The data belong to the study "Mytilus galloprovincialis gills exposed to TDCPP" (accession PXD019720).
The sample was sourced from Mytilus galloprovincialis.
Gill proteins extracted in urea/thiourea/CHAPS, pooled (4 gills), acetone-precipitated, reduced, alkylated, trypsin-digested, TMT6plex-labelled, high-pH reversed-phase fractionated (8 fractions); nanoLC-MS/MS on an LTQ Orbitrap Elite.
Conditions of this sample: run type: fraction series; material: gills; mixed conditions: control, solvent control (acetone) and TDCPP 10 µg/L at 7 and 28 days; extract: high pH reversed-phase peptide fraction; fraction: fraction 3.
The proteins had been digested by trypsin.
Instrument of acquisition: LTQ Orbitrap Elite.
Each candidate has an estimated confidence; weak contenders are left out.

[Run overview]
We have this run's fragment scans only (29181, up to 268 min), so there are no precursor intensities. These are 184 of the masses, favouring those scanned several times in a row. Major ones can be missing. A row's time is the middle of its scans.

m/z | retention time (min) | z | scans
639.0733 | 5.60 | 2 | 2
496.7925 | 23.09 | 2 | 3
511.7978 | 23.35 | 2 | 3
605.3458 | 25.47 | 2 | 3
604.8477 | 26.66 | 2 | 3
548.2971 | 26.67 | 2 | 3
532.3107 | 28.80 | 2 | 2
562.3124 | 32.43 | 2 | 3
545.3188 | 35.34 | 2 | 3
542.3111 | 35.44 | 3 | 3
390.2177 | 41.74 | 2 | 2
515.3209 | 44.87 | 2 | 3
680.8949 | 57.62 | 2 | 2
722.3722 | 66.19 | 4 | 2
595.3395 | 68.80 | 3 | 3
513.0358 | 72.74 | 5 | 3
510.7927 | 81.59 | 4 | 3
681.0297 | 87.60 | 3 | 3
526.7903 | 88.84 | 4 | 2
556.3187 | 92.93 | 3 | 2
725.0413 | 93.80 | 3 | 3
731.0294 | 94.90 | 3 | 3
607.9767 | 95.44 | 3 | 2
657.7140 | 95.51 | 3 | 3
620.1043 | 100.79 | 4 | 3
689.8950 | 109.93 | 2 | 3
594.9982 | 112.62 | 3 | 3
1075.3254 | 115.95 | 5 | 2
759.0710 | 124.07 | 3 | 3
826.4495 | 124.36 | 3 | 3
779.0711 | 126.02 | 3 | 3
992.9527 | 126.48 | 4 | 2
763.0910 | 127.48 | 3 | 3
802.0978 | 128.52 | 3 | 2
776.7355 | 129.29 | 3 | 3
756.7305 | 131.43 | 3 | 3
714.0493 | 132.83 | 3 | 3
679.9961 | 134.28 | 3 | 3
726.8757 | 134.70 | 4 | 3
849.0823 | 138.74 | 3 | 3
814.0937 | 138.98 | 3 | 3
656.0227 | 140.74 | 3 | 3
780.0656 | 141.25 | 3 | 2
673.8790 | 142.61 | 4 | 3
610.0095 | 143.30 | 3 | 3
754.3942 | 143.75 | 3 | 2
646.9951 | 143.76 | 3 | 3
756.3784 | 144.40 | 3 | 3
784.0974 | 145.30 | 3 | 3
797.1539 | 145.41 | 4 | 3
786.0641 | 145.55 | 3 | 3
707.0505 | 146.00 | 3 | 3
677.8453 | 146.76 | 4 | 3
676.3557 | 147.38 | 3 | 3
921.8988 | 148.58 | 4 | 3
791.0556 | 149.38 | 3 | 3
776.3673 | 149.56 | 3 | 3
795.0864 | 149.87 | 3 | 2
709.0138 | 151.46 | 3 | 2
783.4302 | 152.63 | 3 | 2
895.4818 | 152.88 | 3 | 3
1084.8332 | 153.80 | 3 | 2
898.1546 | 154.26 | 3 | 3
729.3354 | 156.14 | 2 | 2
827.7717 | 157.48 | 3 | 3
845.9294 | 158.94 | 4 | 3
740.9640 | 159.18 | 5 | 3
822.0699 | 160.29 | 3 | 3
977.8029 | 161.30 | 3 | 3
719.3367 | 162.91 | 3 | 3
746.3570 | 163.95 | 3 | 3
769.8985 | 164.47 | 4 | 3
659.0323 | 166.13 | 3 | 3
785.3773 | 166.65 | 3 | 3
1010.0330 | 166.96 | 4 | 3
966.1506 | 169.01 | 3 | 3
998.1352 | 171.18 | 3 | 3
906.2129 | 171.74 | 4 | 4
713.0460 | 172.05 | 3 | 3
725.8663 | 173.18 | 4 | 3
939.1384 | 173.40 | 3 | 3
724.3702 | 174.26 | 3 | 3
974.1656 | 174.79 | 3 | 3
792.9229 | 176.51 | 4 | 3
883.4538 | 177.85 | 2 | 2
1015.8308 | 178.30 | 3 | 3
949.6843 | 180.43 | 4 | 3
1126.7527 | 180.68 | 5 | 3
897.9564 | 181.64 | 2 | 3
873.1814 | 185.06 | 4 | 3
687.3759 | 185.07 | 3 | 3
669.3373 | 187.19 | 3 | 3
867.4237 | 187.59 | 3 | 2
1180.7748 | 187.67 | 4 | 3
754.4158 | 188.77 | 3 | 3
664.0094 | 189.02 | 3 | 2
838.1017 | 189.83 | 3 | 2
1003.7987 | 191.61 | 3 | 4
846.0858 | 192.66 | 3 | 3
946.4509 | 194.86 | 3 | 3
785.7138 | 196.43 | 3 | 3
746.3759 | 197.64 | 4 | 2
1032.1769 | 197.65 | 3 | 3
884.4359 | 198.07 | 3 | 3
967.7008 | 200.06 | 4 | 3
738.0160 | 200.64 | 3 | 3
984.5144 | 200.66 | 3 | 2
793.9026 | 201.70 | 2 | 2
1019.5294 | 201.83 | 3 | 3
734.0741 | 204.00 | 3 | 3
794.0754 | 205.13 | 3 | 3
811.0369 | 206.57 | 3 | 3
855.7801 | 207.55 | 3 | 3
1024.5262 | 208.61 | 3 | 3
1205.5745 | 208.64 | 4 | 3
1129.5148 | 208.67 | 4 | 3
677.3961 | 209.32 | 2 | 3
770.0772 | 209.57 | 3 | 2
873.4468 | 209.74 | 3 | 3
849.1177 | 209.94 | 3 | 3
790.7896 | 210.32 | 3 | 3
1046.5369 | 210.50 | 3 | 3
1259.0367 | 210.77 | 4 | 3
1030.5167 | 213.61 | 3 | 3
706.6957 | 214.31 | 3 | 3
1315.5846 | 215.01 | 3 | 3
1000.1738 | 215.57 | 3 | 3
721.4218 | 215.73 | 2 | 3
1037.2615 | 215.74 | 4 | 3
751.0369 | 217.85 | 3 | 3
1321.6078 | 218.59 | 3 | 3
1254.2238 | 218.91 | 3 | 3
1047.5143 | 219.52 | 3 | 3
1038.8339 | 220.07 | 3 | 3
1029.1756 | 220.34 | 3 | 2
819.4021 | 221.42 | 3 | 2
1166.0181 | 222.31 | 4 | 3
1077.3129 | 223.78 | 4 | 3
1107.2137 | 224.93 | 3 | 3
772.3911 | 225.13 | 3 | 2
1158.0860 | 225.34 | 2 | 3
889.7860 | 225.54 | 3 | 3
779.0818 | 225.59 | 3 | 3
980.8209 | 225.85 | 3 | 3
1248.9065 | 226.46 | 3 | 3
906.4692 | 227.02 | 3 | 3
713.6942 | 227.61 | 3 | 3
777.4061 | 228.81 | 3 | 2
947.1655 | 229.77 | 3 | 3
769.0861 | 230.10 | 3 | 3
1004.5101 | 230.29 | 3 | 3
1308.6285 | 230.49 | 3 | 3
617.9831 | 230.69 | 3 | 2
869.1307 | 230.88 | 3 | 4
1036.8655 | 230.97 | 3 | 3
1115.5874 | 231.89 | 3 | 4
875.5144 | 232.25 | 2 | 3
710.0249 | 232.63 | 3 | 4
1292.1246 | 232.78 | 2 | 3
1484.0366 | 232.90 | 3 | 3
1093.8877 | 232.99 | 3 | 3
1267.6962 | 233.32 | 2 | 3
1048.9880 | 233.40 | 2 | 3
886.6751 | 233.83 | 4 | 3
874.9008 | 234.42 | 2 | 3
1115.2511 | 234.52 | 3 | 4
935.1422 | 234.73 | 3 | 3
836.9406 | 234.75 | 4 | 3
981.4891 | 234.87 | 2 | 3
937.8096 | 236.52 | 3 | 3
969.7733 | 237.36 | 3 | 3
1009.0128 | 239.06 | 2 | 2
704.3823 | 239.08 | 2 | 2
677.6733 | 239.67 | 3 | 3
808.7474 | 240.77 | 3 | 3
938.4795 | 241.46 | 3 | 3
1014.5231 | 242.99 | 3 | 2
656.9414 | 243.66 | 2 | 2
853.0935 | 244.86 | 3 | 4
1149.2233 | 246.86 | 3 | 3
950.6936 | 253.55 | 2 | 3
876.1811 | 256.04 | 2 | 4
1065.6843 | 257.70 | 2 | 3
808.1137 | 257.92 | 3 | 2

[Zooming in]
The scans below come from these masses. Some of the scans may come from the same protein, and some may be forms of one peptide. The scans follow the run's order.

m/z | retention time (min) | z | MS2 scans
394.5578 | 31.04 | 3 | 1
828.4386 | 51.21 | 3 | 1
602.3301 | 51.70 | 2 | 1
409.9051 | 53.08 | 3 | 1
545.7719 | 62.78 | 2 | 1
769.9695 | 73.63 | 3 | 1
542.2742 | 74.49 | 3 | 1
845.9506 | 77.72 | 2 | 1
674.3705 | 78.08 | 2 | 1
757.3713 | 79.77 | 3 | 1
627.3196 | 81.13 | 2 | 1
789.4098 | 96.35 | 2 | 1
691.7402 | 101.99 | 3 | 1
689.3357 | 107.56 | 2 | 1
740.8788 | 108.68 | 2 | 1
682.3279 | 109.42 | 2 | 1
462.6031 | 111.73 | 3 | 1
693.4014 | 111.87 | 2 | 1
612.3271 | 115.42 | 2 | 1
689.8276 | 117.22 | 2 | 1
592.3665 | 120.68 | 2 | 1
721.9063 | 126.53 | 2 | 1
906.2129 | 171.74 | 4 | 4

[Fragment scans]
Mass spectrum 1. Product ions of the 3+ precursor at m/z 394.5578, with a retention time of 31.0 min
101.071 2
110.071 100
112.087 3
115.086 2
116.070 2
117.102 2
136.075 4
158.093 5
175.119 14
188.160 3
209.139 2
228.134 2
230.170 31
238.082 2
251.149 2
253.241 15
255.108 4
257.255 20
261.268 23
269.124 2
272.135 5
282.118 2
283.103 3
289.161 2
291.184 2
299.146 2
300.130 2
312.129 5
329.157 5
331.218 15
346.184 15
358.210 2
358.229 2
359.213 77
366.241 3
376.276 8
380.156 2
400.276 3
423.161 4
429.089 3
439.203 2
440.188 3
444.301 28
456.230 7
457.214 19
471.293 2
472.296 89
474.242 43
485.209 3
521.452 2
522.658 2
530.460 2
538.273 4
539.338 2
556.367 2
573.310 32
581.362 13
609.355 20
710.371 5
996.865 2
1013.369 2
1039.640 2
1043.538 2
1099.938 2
Ion assignments: 110.071 is imm(H), 472.296 is b2, 359.213 is b1, 474.242 is y4, 573.310 is y5, 230.170 is intact tag, 444.301 is a2, 609.355 is b3, 457.214 is y4-17, 346.184 is y3, 331.218 is a1, 175.119 is y1, 581.362 is a3, 456.230 is y4-18, 710.371 is y6, 272.135 is y2-17, 329.157 is y3-17, 158.093 is y1-17, 112.087 is imm(R-17), 228.134 is int(VQ), 300.130 is int(QGN), 251.149 is int(LH), 101.071 is imm(Q), 289.161 is y2
Top hit: [TMT6plex]-ELHVQGNR, 99%
Source protein: Disease resistance R13L4/SHOC-2-like LRR domain-containing protein (MGAL_10B073319, A0A8B6FMJ2)

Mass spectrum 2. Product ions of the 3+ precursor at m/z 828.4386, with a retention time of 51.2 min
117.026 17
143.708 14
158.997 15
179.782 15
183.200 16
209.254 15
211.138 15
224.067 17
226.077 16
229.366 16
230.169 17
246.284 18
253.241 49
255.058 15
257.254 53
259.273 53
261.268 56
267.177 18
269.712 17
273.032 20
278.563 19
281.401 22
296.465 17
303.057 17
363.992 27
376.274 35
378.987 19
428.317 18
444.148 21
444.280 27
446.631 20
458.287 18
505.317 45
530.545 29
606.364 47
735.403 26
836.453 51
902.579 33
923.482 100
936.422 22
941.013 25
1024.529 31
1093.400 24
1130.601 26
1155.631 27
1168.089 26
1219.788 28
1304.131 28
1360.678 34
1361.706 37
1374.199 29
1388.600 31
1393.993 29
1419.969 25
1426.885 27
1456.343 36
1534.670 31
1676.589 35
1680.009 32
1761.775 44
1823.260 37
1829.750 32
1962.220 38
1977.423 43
Ion assignments: 923.482 is y6, 836.453 is y5, 606.364 is y3, 505.317 is y2, 376.274 is y1, 1024.529 is y7, 735.403 is y4, 230.169 is intact tag
Top hit: [TMT6plex]-TRPTQTGTGSGSVTSTETEK[TMT6plex], 90%
Source protein: Uncharacterized protein (MGAL_10B054671, A0A8B6E647)

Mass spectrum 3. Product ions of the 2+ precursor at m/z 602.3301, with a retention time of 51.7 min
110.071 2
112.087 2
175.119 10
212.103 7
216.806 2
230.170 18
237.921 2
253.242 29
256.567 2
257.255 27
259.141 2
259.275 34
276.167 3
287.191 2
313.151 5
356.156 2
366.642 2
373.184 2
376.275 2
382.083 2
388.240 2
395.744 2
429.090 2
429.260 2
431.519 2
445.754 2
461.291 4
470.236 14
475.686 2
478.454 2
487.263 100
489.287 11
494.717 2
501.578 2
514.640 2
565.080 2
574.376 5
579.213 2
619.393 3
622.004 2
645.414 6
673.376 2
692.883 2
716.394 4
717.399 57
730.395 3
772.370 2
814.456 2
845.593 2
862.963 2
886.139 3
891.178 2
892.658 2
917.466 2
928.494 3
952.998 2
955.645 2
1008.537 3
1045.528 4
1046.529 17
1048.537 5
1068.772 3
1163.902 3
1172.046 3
Ion assignments: 487.263 is y4, 717.399 is b5, 230.170 is intact tag, 470.236 is y4-17, 489.287 is b3, 175.119 is y1, 212.103 is int(PN), 313.151 is int(PNT), 461.291 is a3, 276.167 is y2, 928.494 is b7, 259.141 is y2-17, 917.466 is y8, 388.240 is b2, 814.456 is b6, 373.184 is y3-17, 112.087 is imm(R-17), 287.191 is b1
Top hit: [TMT6plex]-GTTLDPNTR, 99%
Source protein: Hydrocephalus-inducing protein (MGAL_10B001157, A0A8B6GDL3)

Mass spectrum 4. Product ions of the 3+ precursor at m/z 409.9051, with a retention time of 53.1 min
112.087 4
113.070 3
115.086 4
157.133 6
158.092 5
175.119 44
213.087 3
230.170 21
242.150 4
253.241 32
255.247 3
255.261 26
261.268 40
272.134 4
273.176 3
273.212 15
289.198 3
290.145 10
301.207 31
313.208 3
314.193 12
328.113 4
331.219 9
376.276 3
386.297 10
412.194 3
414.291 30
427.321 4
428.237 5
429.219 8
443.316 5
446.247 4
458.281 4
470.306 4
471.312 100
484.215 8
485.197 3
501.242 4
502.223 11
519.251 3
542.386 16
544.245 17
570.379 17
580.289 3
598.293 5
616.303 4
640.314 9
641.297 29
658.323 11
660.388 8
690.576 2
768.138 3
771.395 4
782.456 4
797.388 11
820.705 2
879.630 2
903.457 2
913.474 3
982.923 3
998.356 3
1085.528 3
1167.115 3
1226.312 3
Ion assignments: 471.312 is b3, 175.119 is y1, 301.207 is b1, 414.291 is b2, 641.297 is y5-17, 230.170 is intact tag, 544.245 is y4-17, 570.379 is b4, 542.386 is a4, 273.212 is a1, 314.193 is y2-17, 797.388 is y7-17, 658.323 is y5, 386.297 is a2, 331.219 is y2, 640.314 is y5-18, 429.219 is y3-17, 484.215 is int(PDDR), 158.092 is y1-17, 443.316 is a3, 428.237 is y3-18, 328.113 is int(PDD), 112.087 is imm(R-17), 446.247 is y3, 782.456 is b6, 272.134 is y4-18^2, 213.087 is int(PD), 313.208 is y2-18
Top hit: [TMT6plex]-AIGVPDDRR, 99%
Source protein: Uncharacterized protein (MGAL_10B036217, A0A8B6EYQ6)

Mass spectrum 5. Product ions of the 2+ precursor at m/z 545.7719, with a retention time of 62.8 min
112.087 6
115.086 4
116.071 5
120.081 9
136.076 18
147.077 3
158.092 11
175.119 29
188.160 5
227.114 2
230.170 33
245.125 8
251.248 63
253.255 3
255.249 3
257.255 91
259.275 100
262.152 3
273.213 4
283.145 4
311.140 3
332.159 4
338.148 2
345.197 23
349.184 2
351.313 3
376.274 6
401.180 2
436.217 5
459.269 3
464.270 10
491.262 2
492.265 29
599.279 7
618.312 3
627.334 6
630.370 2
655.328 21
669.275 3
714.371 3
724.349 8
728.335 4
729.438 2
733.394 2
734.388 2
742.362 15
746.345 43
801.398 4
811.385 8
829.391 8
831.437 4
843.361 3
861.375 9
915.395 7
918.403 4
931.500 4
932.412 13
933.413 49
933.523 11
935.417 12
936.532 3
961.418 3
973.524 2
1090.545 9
Ion assignments: 746.345 is y6, 230.170 is intact tag, 492.265 is b2, 175.119 is y1, 345.197 is b1, 655.328 is b3, 136.076 is imm(Y), 742.362 is b4, 158.092 is y1-17, 464.270 is a2, 120.081 is imm(F), 724.349 is b4-18, 829.391 is b5, 245.125 is y2-17, 811.385 is b5-18, 599.279 is y5, 627.334 is a3, 112.087 is imm(R-17), 436.217 is y4, 728.335 is y6-18, 801.398 is a5, 332.159 is y3-17, 262.152 is y2, 714.371 is a4, 349.184 is y3
Top hit: [TMT6plex]-DFYSSSR, 99%
Source protein: Uncharacterized protein (MGAL_10B054671, A0A8B6E647)

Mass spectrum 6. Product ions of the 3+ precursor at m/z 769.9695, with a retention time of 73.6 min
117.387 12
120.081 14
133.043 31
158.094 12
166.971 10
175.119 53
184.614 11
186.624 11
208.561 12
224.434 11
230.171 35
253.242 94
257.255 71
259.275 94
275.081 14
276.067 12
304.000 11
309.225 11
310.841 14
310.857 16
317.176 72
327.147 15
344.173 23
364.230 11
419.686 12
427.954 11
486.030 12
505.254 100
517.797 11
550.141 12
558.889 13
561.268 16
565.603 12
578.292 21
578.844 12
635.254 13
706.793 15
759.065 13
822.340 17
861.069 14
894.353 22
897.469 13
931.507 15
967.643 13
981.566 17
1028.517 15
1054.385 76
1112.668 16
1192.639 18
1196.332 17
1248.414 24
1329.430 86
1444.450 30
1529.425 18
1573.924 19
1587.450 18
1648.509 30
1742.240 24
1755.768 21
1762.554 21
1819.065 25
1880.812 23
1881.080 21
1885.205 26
Ion assignments: 505.254 is y4, 1329.430 is y10, 1054.385 is y8, 175.119 is y1, 230.171 is intact tag, 133.043 is imm(C(cam)), 1444.450 is y11, 344.173 is y2-17, 894.353 is y7, 561.268 is b3, 120.081 is imm(F), 158.094 is y1-17, 550.141 is int(C[Carbamidomethyl]DC[Carbamidomethyl]N)
Top hit: [TMT6plex]-GC[Carbamidomethyl]NRFDC[Carbamidomethyl]DC[Carbamidomethyl]NC[Carbamidomethyl]DGSWR, 90%
Source protein: Uncharacterized protein (MGAL_10B054671, A0A8B6E647)

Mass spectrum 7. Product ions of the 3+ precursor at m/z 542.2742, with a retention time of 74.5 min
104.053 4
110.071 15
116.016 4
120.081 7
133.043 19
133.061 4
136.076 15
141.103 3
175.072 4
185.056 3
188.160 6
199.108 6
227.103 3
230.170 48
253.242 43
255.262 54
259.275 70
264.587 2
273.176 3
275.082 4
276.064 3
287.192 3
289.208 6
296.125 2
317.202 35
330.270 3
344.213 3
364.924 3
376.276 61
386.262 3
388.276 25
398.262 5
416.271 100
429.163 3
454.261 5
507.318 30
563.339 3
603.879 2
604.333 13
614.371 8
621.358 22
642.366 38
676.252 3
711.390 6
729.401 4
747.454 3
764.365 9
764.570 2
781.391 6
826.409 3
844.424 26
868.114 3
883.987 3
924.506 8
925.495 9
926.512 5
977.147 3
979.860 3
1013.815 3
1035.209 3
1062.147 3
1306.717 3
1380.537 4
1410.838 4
Ion assignments: 416.271 is b2, 376.276 is y1, 230.170 is intact tag, 642.366 is b4, 317.202 is b1, 507.318 is y2, 844.424 is b6, 388.276 is a2, 621.358 is y3, 133.043 is imm(C(cam)), 604.333 is y3-17, 764.365 is y4-17, 614.371 is a4, 289.208 is a1, 711.390 is b5-18, 781.391 is y4, 199.108 is int(PE-28), 398.262 is b2-18, 729.401 is b5, 275.082 is int(C[Carbamidomethyl]N), 104.053 is imm(M), 826.409 is b6-18, 429.163 is int(PESD), 227.103 is int(PE), 276.064 is int(DC[Carbamidomethyl])
Top hit: [TMT6plex]-SVPESDC[Carbamidomethyl]NMK[TMT6plex], 99%
Source protein: WSC domain-containing protein (AM593_09035, A0A3L5TS35)

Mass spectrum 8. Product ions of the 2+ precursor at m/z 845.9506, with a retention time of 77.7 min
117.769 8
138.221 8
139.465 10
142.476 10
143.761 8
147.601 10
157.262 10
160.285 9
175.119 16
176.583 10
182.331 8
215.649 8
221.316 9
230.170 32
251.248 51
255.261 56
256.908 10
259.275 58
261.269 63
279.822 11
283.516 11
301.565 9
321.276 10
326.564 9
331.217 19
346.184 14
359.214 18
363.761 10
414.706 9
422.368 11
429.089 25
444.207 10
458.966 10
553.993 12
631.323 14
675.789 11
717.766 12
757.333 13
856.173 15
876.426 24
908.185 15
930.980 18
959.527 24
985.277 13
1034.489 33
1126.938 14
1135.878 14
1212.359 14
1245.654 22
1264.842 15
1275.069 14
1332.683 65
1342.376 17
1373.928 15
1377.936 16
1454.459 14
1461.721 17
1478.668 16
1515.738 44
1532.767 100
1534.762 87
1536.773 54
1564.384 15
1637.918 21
Ion assignments: 1332.683 is y15, 1034.489 is b9, 230.170 is intact tag, 876.426 is b7, 959.527 is y11, 1245.654 is y14, 331.217 is a1, 359.214 is b1, 175.119 is y1, 346.184 is y4, 631.323 is b4
Top hit: [TMT6plex]-ESGQTGSASVVLGGGR, 99%
Source protein: Uncharacterized protein (MGAL_10B054671, A0A8B6E647)

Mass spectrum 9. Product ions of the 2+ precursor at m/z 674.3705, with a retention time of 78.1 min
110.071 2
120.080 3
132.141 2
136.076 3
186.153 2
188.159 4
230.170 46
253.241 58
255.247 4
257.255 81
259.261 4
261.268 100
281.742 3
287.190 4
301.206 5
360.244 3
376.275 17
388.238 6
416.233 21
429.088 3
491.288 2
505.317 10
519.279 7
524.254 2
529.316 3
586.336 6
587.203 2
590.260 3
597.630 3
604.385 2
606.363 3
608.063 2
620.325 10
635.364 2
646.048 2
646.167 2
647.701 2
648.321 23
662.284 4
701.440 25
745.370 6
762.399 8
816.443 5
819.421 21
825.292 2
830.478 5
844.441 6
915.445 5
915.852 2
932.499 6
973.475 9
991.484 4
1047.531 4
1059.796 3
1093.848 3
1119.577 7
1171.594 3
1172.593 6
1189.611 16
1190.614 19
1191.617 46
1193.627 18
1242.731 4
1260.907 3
Ion assignments: 230.170 is intact tag, 648.321 is y3-17, 819.421 is y5, 416.233 is b2, 376.275 is y1, 505.317 is y2, 762.399 is y4, 586.336 is b4, 388.238 is a2, 745.370 is y4-17, 932.499 is y6, 301.206 is b1, 1047.531 is y7, 529.316 is b3
Top hit: [TMT6plex]-ADLGPC[Carbamidomethyl]EK[TMT6plex], 99%
Source protein: Luc7-like protein 3 (MGAL_10B061712, A0A8B6GR16)

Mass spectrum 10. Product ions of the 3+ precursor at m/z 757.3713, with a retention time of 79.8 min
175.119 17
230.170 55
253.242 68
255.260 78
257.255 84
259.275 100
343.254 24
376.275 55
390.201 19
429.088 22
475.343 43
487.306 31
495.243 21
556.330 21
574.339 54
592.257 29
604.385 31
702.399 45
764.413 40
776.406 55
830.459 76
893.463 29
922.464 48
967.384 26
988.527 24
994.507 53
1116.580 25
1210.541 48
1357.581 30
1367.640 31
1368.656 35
Ion assignments: 830.459 is b6, 376.275 is y1, 230.170 is intact tag, 574.339 is b4, 994.507 is y6, 702.399 is b5, 475.343 is y2, 764.413 is y4, 487.306 is b3, 604.385 is y3, 893.463 is y5, 1116.580 is b9, 988.527 is b8, 343.254 is b1, 556.330 is b4-18
Top hit: [TMT6plex]-LSGSQQTGQC[Carbamidomethyl]TEC[Carbamidomethyl]EVK[TMT6plex], 90%
Source protein: Uncharacterized protein (MGAL_10B054671, A0A8B6E647)

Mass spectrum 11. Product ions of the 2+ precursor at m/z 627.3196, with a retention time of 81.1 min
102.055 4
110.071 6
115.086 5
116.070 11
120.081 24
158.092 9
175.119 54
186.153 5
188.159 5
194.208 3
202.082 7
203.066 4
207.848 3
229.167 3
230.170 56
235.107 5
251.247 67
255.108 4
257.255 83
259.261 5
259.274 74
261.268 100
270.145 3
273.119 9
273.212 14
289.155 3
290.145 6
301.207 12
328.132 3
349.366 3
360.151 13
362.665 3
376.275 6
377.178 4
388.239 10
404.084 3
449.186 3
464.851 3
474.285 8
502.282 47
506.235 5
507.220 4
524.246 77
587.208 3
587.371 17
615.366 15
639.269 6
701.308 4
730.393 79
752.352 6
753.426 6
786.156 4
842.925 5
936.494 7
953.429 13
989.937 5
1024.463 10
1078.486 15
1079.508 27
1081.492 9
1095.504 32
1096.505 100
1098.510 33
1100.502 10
Ion assignments: 730.393 is b5, 524.246 is y4, 230.170 is intact tag, 175.119 is y1, 502.282 is b3, 120.081 is imm(F), 587.371 is a4, 615.366 is b4, 273.212 is a1, 360.151 is y3-17, 953.429 is y8, 301.207 is b1, 388.239 is b2, 273.119 is y2-17, 158.092 is y1-17, 474.285 is a3, 639.269 is y5, 752.352 is y6, 290.145 is y2, 506.235 is y4-18, 507.220 is y4-17, 377.178 is y3
Top hit: [TMT6plex]-ASNIDFSDR, 99%
Source protein: Dynactin 2 (MGAL_10B003874, A0A8B6GFK9)

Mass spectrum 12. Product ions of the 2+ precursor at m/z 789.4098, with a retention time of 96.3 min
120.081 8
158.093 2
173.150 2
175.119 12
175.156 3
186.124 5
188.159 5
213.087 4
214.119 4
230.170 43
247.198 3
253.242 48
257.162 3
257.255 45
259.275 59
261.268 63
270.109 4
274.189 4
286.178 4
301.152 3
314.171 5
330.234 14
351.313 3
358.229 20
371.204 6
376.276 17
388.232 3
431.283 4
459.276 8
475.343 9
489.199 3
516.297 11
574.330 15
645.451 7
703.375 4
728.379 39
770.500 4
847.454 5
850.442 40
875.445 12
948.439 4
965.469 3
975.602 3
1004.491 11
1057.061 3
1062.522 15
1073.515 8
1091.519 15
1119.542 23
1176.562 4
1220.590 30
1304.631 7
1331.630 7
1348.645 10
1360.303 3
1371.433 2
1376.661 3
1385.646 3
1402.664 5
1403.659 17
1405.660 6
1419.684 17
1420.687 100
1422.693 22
Ion assignments: 230.170 is intact tag, 850.442 is y7, 728.379 is b5, 1220.590 is y11, 1119.542 is y10, 358.229 is b1, 1062.522 is y9, 574.330 is y5, 1091.519 is b8, 330.234 is a1, 175.119 is y1, 875.445 is b6, 516.297 is b3, 1004.491 is b7, 1073.515 is b8-18, 120.081 is imm(F), 459.276 is b2, 1304.631 is b10, 371.204 is y3-17, 847.454 is a6, 703.375 is y6, 270.109 is int(GPD), 431.283 is a2, 274.189 is y2, 948.439 is y8-17, 301.152 is int(SVN), 388.232 is y3, 257.162 is y2-17, 965.469 is y8, 489.199 is int(PDFE), 158.093 is y1-17
Top hit: [TMT6plex]-QTGPDFESVNVR, 99%
Source protein: Uncharacterized protein (MGAL_10B036217, A0A8B6EYQ6)

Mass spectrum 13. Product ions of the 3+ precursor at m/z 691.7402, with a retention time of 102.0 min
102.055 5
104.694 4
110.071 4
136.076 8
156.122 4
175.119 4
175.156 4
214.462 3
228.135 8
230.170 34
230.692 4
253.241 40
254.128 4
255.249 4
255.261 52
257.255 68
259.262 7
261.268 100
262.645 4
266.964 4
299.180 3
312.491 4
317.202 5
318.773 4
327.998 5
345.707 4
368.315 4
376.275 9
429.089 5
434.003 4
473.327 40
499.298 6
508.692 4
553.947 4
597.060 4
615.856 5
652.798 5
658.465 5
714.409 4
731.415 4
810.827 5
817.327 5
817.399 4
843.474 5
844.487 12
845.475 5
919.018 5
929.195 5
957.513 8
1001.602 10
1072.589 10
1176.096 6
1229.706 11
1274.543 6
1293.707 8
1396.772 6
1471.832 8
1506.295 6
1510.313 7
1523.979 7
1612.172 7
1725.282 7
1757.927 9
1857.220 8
Ion assignments: 473.327 is y2, 230.170 is intact tag, 844.487 is y5, 1229.706 is b7, 1072.589 is y7, 1001.602 is b5, 376.275 is y1, 1471.832 is b9, 102.055 is imm(E), 658.465 is b2, 731.415 is y4
Top hit: [TMT6plex]-AK[TMT6plex]VEDVEIEEPK[TMT6plex], 99%
Source protein: UBC core domain-containing protein (MGAL_10B037495, A0A8B6EK71)

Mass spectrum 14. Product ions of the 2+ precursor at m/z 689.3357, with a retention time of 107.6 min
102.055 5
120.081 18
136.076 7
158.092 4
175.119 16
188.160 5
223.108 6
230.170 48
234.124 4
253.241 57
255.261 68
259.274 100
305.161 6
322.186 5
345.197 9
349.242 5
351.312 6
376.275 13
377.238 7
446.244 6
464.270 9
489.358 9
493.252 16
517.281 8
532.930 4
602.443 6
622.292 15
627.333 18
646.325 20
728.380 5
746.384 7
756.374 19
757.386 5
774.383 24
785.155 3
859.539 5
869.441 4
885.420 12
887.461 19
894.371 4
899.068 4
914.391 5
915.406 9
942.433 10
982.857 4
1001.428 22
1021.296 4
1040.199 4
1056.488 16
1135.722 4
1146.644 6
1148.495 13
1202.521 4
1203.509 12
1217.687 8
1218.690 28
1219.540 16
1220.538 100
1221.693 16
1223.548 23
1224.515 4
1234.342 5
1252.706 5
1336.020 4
Ion assignments: 230.170 is intact tag, 1001.428 is y8, 756.374 is b4, 120.081 is imm(F), 627.333 is b3, 1056.488 is b7, 493.252 is y4, 175.119 is y1, 622.292 is y5, 885.420 is b5, 942.433 is b6, 464.270 is b2, 377.238 is b1, 136.076 is imm(Y), 305.161 is y2-17, 349.242 is a1, 322.186 is y2, 102.055 is imm(E), 728.380 is a4, 914.391 is y7, 158.092 is y1-17
Top hit: [TMT6plex]-FSYEEGNFR, 99%
Source protein: Uncharacterized protein (MGAL_10B054671, A0A8B6E647)
Likely also present: [TMT6plex]-DTAEQLLK[TMT6plex] [z=2] - 376.275 is y1, 446.244 is b2, 489.358 is y2, 517.281 is b3, 602.443 is y3, 646.325 is b4, 774.383 is b5, 859.539 is y5, 887.461 is b6

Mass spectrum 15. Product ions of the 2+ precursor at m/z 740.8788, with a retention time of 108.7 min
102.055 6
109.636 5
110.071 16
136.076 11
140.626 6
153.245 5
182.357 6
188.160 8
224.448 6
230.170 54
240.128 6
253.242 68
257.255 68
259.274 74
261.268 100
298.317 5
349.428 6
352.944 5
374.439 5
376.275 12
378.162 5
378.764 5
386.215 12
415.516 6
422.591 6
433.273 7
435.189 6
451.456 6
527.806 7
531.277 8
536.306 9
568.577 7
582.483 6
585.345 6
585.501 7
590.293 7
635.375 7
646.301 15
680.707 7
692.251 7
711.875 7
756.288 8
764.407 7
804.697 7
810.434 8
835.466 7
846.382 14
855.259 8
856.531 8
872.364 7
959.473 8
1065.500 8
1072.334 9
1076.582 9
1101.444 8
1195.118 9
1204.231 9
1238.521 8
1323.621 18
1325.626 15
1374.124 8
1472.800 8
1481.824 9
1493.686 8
Ion assignments: 230.170 is intact tag, 646.301 is b3, 846.382 is b5, 376.275 is y1, 536.306 is y2, 1065.500 is y7, 531.277 is b2, 835.466 is y5, 764.407 is y4, 635.375 is y3, 102.055 is imm(E)
Top hit: [TMT6plex]-WDDAEVC[Carbamidomethyl]K[TMT6plex], 90%
Source protein: Luc7-like protein 3 (MGAL_10B061712, A0A8B6GR16)

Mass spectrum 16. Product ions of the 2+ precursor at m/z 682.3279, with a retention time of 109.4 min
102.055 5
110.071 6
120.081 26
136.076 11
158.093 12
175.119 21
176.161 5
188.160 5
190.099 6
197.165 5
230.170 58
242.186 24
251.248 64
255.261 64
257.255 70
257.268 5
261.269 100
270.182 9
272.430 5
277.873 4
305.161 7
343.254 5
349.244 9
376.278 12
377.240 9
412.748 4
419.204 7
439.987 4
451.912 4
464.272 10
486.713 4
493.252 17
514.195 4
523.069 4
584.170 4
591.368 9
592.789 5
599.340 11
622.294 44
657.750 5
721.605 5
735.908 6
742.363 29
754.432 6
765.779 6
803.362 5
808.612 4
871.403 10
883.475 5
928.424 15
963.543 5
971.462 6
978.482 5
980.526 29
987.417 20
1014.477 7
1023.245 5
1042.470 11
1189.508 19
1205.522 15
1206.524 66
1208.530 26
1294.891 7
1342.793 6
Ion assignments: 230.170 is intact tag, 622.294 is y5, 742.363 is b4, 120.081 is imm(F), 175.119 is y1, 987.417 is y8, 493.252 is y4, 928.424 is b6, 158.093 is y1-17, 1042.470 is b7, 136.076 is imm(Y), 599.340 is a3, 464.272 is b2, 871.403 is b5, 377.240 is b1, 349.244 is a1, 305.161 is y2-17, 1014.477 is a7, 419.204 is y3-17, 102.055 is imm(E)
Top hit: [TMT6plex]-FSYDEGNFR, 99%
Source protein: Uncharacterized protein (MGAL_10B054671, A0A8B6E647)

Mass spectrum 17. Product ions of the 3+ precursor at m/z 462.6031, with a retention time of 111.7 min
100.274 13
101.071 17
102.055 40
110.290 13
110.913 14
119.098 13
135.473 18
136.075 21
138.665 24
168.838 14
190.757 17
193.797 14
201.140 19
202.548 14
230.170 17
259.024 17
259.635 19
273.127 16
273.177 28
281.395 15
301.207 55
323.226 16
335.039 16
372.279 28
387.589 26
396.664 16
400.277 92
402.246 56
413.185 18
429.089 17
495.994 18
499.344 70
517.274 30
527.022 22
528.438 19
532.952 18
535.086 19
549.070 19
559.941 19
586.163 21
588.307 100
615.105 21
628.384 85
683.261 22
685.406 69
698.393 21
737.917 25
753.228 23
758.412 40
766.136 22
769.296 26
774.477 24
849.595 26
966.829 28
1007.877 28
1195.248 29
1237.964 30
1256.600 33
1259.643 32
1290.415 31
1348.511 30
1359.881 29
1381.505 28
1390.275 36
Ion assignments: 588.307 is y5, 400.277 is b2, 628.384 is b4, 499.344 is b3, 685.406 is b5, 402.246 is y3, 301.207 is b1, 102.055 is imm(E), 758.412 is y7, 517.274 is y4, 372.279 is a2, 101.071 is imm(Q), 230.170 is intact tag
Top hit: [TMT6plex]-AVVEGIADQVR, 99%
Source protein: Tyrosine-protein kinase shark (MGAL_10B045549, A0A8B6FTS3)

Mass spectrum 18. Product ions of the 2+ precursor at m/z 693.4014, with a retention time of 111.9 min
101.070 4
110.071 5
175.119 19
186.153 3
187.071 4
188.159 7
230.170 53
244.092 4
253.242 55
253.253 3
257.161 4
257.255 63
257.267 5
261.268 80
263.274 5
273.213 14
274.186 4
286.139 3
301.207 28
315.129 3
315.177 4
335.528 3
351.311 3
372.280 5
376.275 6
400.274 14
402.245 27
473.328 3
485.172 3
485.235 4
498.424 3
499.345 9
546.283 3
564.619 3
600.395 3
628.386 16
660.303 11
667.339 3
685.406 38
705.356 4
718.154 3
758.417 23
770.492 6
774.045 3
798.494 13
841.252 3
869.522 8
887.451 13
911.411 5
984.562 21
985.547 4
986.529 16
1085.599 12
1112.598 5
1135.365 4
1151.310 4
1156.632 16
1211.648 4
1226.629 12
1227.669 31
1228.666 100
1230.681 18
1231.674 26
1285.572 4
Same neutral mass as scan 17, at another charge and at about the same time. The peaks in common include that scan's b1, b2, b3, b4, b5, y3 and y7.
Ion assignments: 230.170 is intact tag, 685.406 is b5, 301.207 is b1, 402.245 is y3, 758.417 is y7, 984.562 is b8, 175.119 is y1, 628.386 is b4, 986.529 is y9, 273.213 is a1, 400.274 is b2, 887.451 is y8, 798.494 is b6, 1085.599 is y10, 499.345 is b3, 869.522 is b7, 770.492 is a6, 1112.598 is b9, 372.280 is a2, 257.161 is y2-17, 101.070 is imm(Q), 274.186 is y2, 600.395 is a4, 286.139 is int(VEG), 315.129 is int(ADQ)
Top hit: [TMT6plex]-AVVEGIADQVR, 99%
Source protein: Tyrosine-protein kinase shark (MGAL_10B045549, A0A8B6FTS3)

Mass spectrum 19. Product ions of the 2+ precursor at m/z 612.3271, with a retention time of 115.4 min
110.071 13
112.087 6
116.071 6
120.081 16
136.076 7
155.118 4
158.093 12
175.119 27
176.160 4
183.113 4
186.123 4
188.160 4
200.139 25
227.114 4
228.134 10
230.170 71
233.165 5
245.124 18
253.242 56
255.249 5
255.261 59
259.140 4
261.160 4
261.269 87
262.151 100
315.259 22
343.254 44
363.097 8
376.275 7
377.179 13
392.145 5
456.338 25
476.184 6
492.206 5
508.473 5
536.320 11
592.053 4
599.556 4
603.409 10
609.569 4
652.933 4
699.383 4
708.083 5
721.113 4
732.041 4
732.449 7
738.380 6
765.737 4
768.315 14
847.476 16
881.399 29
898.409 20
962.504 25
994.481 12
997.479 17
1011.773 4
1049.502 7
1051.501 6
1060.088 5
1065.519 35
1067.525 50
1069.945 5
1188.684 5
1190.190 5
Ion assignments: 262.151 is y2, 230.170 is intact tag, 343.254 is b1, 881.399 is y7, 175.119 is y1, 456.338 is b2, 962.504 is b6, 315.259 is a1, 245.124 is y2-17, 120.081 is imm(F), 847.476 is b5, 768.315 is y6, 377.179 is y3, 158.093 is y1-17, 603.409 is b3, 732.449 is b4, 112.087 is imm(R-17), 492.206 is y4, 392.145 is int(FED)
Top hit: [TMT6plex]-IIFEDDSR, 99%
Source protein: phosphoglucomutase (alpha-D-glucose-1,6-bisphosphate-dependent) (MGAL_10B086985, A0A8B6GQR1)

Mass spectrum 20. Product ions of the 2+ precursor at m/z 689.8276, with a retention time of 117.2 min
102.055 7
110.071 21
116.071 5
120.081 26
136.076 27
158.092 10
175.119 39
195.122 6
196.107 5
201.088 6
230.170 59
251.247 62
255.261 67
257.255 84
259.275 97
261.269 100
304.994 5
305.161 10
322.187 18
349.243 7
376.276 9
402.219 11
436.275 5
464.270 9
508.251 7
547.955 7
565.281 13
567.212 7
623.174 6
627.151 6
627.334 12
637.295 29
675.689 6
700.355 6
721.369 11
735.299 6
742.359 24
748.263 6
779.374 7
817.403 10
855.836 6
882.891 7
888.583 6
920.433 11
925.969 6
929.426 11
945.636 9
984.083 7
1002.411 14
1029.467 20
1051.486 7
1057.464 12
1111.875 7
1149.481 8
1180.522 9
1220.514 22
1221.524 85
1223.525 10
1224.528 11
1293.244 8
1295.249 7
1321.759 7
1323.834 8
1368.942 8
Ion assignments: 230.170 is intact tag, 175.119 is y1, 637.295 is y5, 136.076 is imm(Y), 120.081 is imm(F), 742.359 is b4, 1029.467 is a7, 322.187 is y2, 1002.411 is y8, 627.334 is b3, 1057.464 is b7, 158.092 is y1-17, 305.161 is y2-17, 464.270 is b2, 102.055 is imm(E), 508.251 is y4, 349.243 is a1, 735.299 is y6-17, 436.275 is a2
Top hit: [TMT6plex]-FSYDEGEFR, 99%
Source protein: Uncharacterized protein (MGAL_10B054671, A0A8B6E647)

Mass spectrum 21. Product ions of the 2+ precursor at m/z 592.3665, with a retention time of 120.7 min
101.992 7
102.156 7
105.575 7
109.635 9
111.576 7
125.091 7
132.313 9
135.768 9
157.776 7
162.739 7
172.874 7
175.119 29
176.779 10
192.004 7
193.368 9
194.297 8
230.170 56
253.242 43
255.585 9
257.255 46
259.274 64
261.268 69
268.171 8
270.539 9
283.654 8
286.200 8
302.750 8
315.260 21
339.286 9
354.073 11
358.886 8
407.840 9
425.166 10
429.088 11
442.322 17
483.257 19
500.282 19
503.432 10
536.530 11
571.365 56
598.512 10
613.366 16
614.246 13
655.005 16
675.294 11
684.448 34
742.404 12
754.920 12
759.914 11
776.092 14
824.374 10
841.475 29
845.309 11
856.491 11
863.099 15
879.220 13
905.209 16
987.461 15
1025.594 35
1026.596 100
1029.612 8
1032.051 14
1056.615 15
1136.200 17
Ion assignments: 230.170 is intact tag, 571.365 is b3, 684.448 is b4, 841.475 is y7, 175.119 is y1, 315.260 is a1, 483.257 is y4-17, 500.282 is y4, 442.322 is b2, 613.366 is y5, 742.404 is y6
Top hit: [TMT6plex]-IVEIPVER, 99%
Source protein: Transmembrane protein 256 (MGAL_10B065626, A0A8B6GBW5)

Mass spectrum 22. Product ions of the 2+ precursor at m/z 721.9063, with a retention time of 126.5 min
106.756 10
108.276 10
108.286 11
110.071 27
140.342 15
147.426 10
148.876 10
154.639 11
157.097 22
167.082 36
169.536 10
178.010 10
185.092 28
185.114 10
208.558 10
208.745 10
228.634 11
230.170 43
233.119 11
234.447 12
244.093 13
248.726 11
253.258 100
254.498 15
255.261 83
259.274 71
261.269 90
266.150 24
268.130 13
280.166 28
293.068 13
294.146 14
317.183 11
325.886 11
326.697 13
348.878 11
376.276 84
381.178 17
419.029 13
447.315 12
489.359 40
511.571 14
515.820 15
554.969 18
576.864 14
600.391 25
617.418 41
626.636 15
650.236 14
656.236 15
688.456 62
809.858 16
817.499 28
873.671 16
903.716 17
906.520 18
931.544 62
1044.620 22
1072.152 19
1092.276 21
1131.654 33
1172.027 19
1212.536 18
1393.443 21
Ion assignments: 376.276 is y1, 931.544 is y6, 688.456 is y4, 230.170 is intact tag, 617.418 is y3, 489.359 is y2, 1131.654 is y8, 817.499 is y5, 600.391 is y3-17, 1044.620 is y7, 381.178 is b4-18, 294.146 is b3-18
Top hit: [Acetyl]-ATPSLNEAQLK[TMT6plex], 99%
Source protein: Mitochondrial import inner membrane translocase subunit (MGAL_10B037066, A0A8B6CF67)

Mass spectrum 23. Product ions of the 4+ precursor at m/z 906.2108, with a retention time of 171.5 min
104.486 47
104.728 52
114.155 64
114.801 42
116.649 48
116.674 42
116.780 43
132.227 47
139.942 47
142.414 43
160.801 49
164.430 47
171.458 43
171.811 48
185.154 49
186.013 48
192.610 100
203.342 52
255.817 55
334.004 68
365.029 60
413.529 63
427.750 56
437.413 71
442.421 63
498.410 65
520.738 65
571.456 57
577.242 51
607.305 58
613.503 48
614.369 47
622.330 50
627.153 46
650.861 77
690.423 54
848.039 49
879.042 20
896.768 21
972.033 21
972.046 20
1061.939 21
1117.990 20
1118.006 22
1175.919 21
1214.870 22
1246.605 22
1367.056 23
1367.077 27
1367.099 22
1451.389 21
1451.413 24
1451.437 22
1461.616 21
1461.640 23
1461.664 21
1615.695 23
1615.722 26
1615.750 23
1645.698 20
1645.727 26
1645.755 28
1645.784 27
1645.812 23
Ion assignments: nothing assigned
Top hit: none found

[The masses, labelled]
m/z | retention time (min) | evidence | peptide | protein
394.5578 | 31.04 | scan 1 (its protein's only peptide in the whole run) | [TMT6plex]-ELHVQGNR | Disease resistance R13L4/SHOC-2-like LRR domain-containing protein (A0A8B6FMJ2) (rests on one peptide)
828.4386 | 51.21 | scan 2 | [TMT6plex]-TRPTQTGTGSGSVTSTETEK[TMT6plex] | Uncharacterized protein (A0A8B6E647)
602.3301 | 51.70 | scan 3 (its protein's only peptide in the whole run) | [TMT6plex]-GTTLDPNTR | Hydrocephalus-inducing protein (A0A8B6GDL3) (rests on one peptide)
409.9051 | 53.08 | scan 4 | [TMT6plex]-AIGVPDDRR | Uncharacterized protein (A0A8B6EYQ6)
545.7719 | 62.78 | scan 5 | [TMT6plex]-DFYSSSR | Uncharacterized protein (A0A8B6E647)
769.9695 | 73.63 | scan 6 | [TMT6plex]-GC[Carbamidomethyl]NRFDC[Carbamidomethyl]DC[Carbamidomethyl]NC[Carbamidomethyl]DGSWR | Uncharacterized protein (A0A8B6E647)
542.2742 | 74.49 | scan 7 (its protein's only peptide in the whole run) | [TMT6plex]-SVPESDC[Carbamidomethyl]NMK[TMT6plex] | WSC domain-containing protein (A0A3L5TS35) (rests on one peptide)
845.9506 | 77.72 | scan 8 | [TMT6plex]-ESGQTGSASVVLGGGR | Uncharacterized protein (A0A8B6E647)
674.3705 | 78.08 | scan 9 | [TMT6plex]-ADLGPC[Carbamidomethyl]EK[TMT6plex] | Luc7-like protein 3 (A0A8B6GR16)
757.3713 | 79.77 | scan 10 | [TMT6plex]-LSGSQQTGQC[Carbamidomethyl]TEC[Carbamidomethyl]EVK[TMT6plex] | Uncharacterized protein (A0A8B6E647)
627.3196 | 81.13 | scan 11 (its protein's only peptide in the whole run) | [TMT6plex]-ASNIDFSDR | Dynactin 2 (A0A8B6GFK9) (rests on one peptide)
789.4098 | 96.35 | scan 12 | [TMT6plex]-QTGPDFESVNVR | Uncharacterized protein (A0A8B6EYQ6)
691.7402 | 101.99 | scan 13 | [TMT6plex]-AK[TMT6plex]VEDVEIEEPK[TMT6plex] | UBC core domain-containing protein (A0A8B6EK71)
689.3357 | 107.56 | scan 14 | [TMT6plex]-FSYEEGNFR | Uncharacterized protein (A0A8B6E647)
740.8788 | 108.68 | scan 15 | [TMT6plex]-WDDAEVC[Carbamidomethyl]K[TMT6plex] | Luc7-like protein 3 (A0A8B6GR16)
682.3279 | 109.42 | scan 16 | [TMT6plex]-FSYDEGNFR | Uncharacterized protein (A0A8B6E647)
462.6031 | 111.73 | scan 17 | [TMT6plex]-AVVEGIADQVR | Tyrosine-protein kinase shark (A0A8B6FTS3)
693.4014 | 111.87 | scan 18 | [TMT6plex]-AVVEGIADQVR | Tyrosine-protein kinase shark (A0A8B6FTS3)
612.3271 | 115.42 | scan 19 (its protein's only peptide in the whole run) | [TMT6plex]-IIFEDDSR | phosphoglucomutase (alpha-D-glucose-1,6-bisphosphate-dependent) (A0A8B6GQR1) (rests on one peptide)
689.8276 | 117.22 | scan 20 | [TMT6plex]-FSYDEGEFR | Uncharacterized protein (A0A8B6E647)
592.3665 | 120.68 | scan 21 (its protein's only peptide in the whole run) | [TMT6plex]-IVEIPVER | Transmembrane protein 256 (A0A8B6GBW5) (rests on one peptide)
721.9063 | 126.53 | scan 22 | [Acetyl]-ATPSLNEAQLK[TMT6plex] | Mitochondrial import inner membrane translocase subunit (A0A8B6CF67)
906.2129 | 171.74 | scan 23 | unassigned | -

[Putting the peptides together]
- Scans 2, 5, 6, 8, 10, 14, 16 and 20: 8 peptides of Uncharacterized protein (MGAL_10B054671, A0A8B6E647). These scans cover residues 83-89, 726-741, 1099-1118, 1476-1484, 1505-1520, 1586-1594, 1814-1822 and 2142-2157 of its 2322 residues.
- Scans 4 and 12: 2 peptides of Uncharacterized protein (MGAL_10B036217, A0A8B6EYQ6). These scans cover residues 22-30 and 100-111 of its 136 residues.
- Scans 9 and 15: 2 peptides of Luc7-like protein 3 (MGAL_10B061712, A0A8B6GR16). These scans cover residues 31-38 and 55-62 of its 495 residues.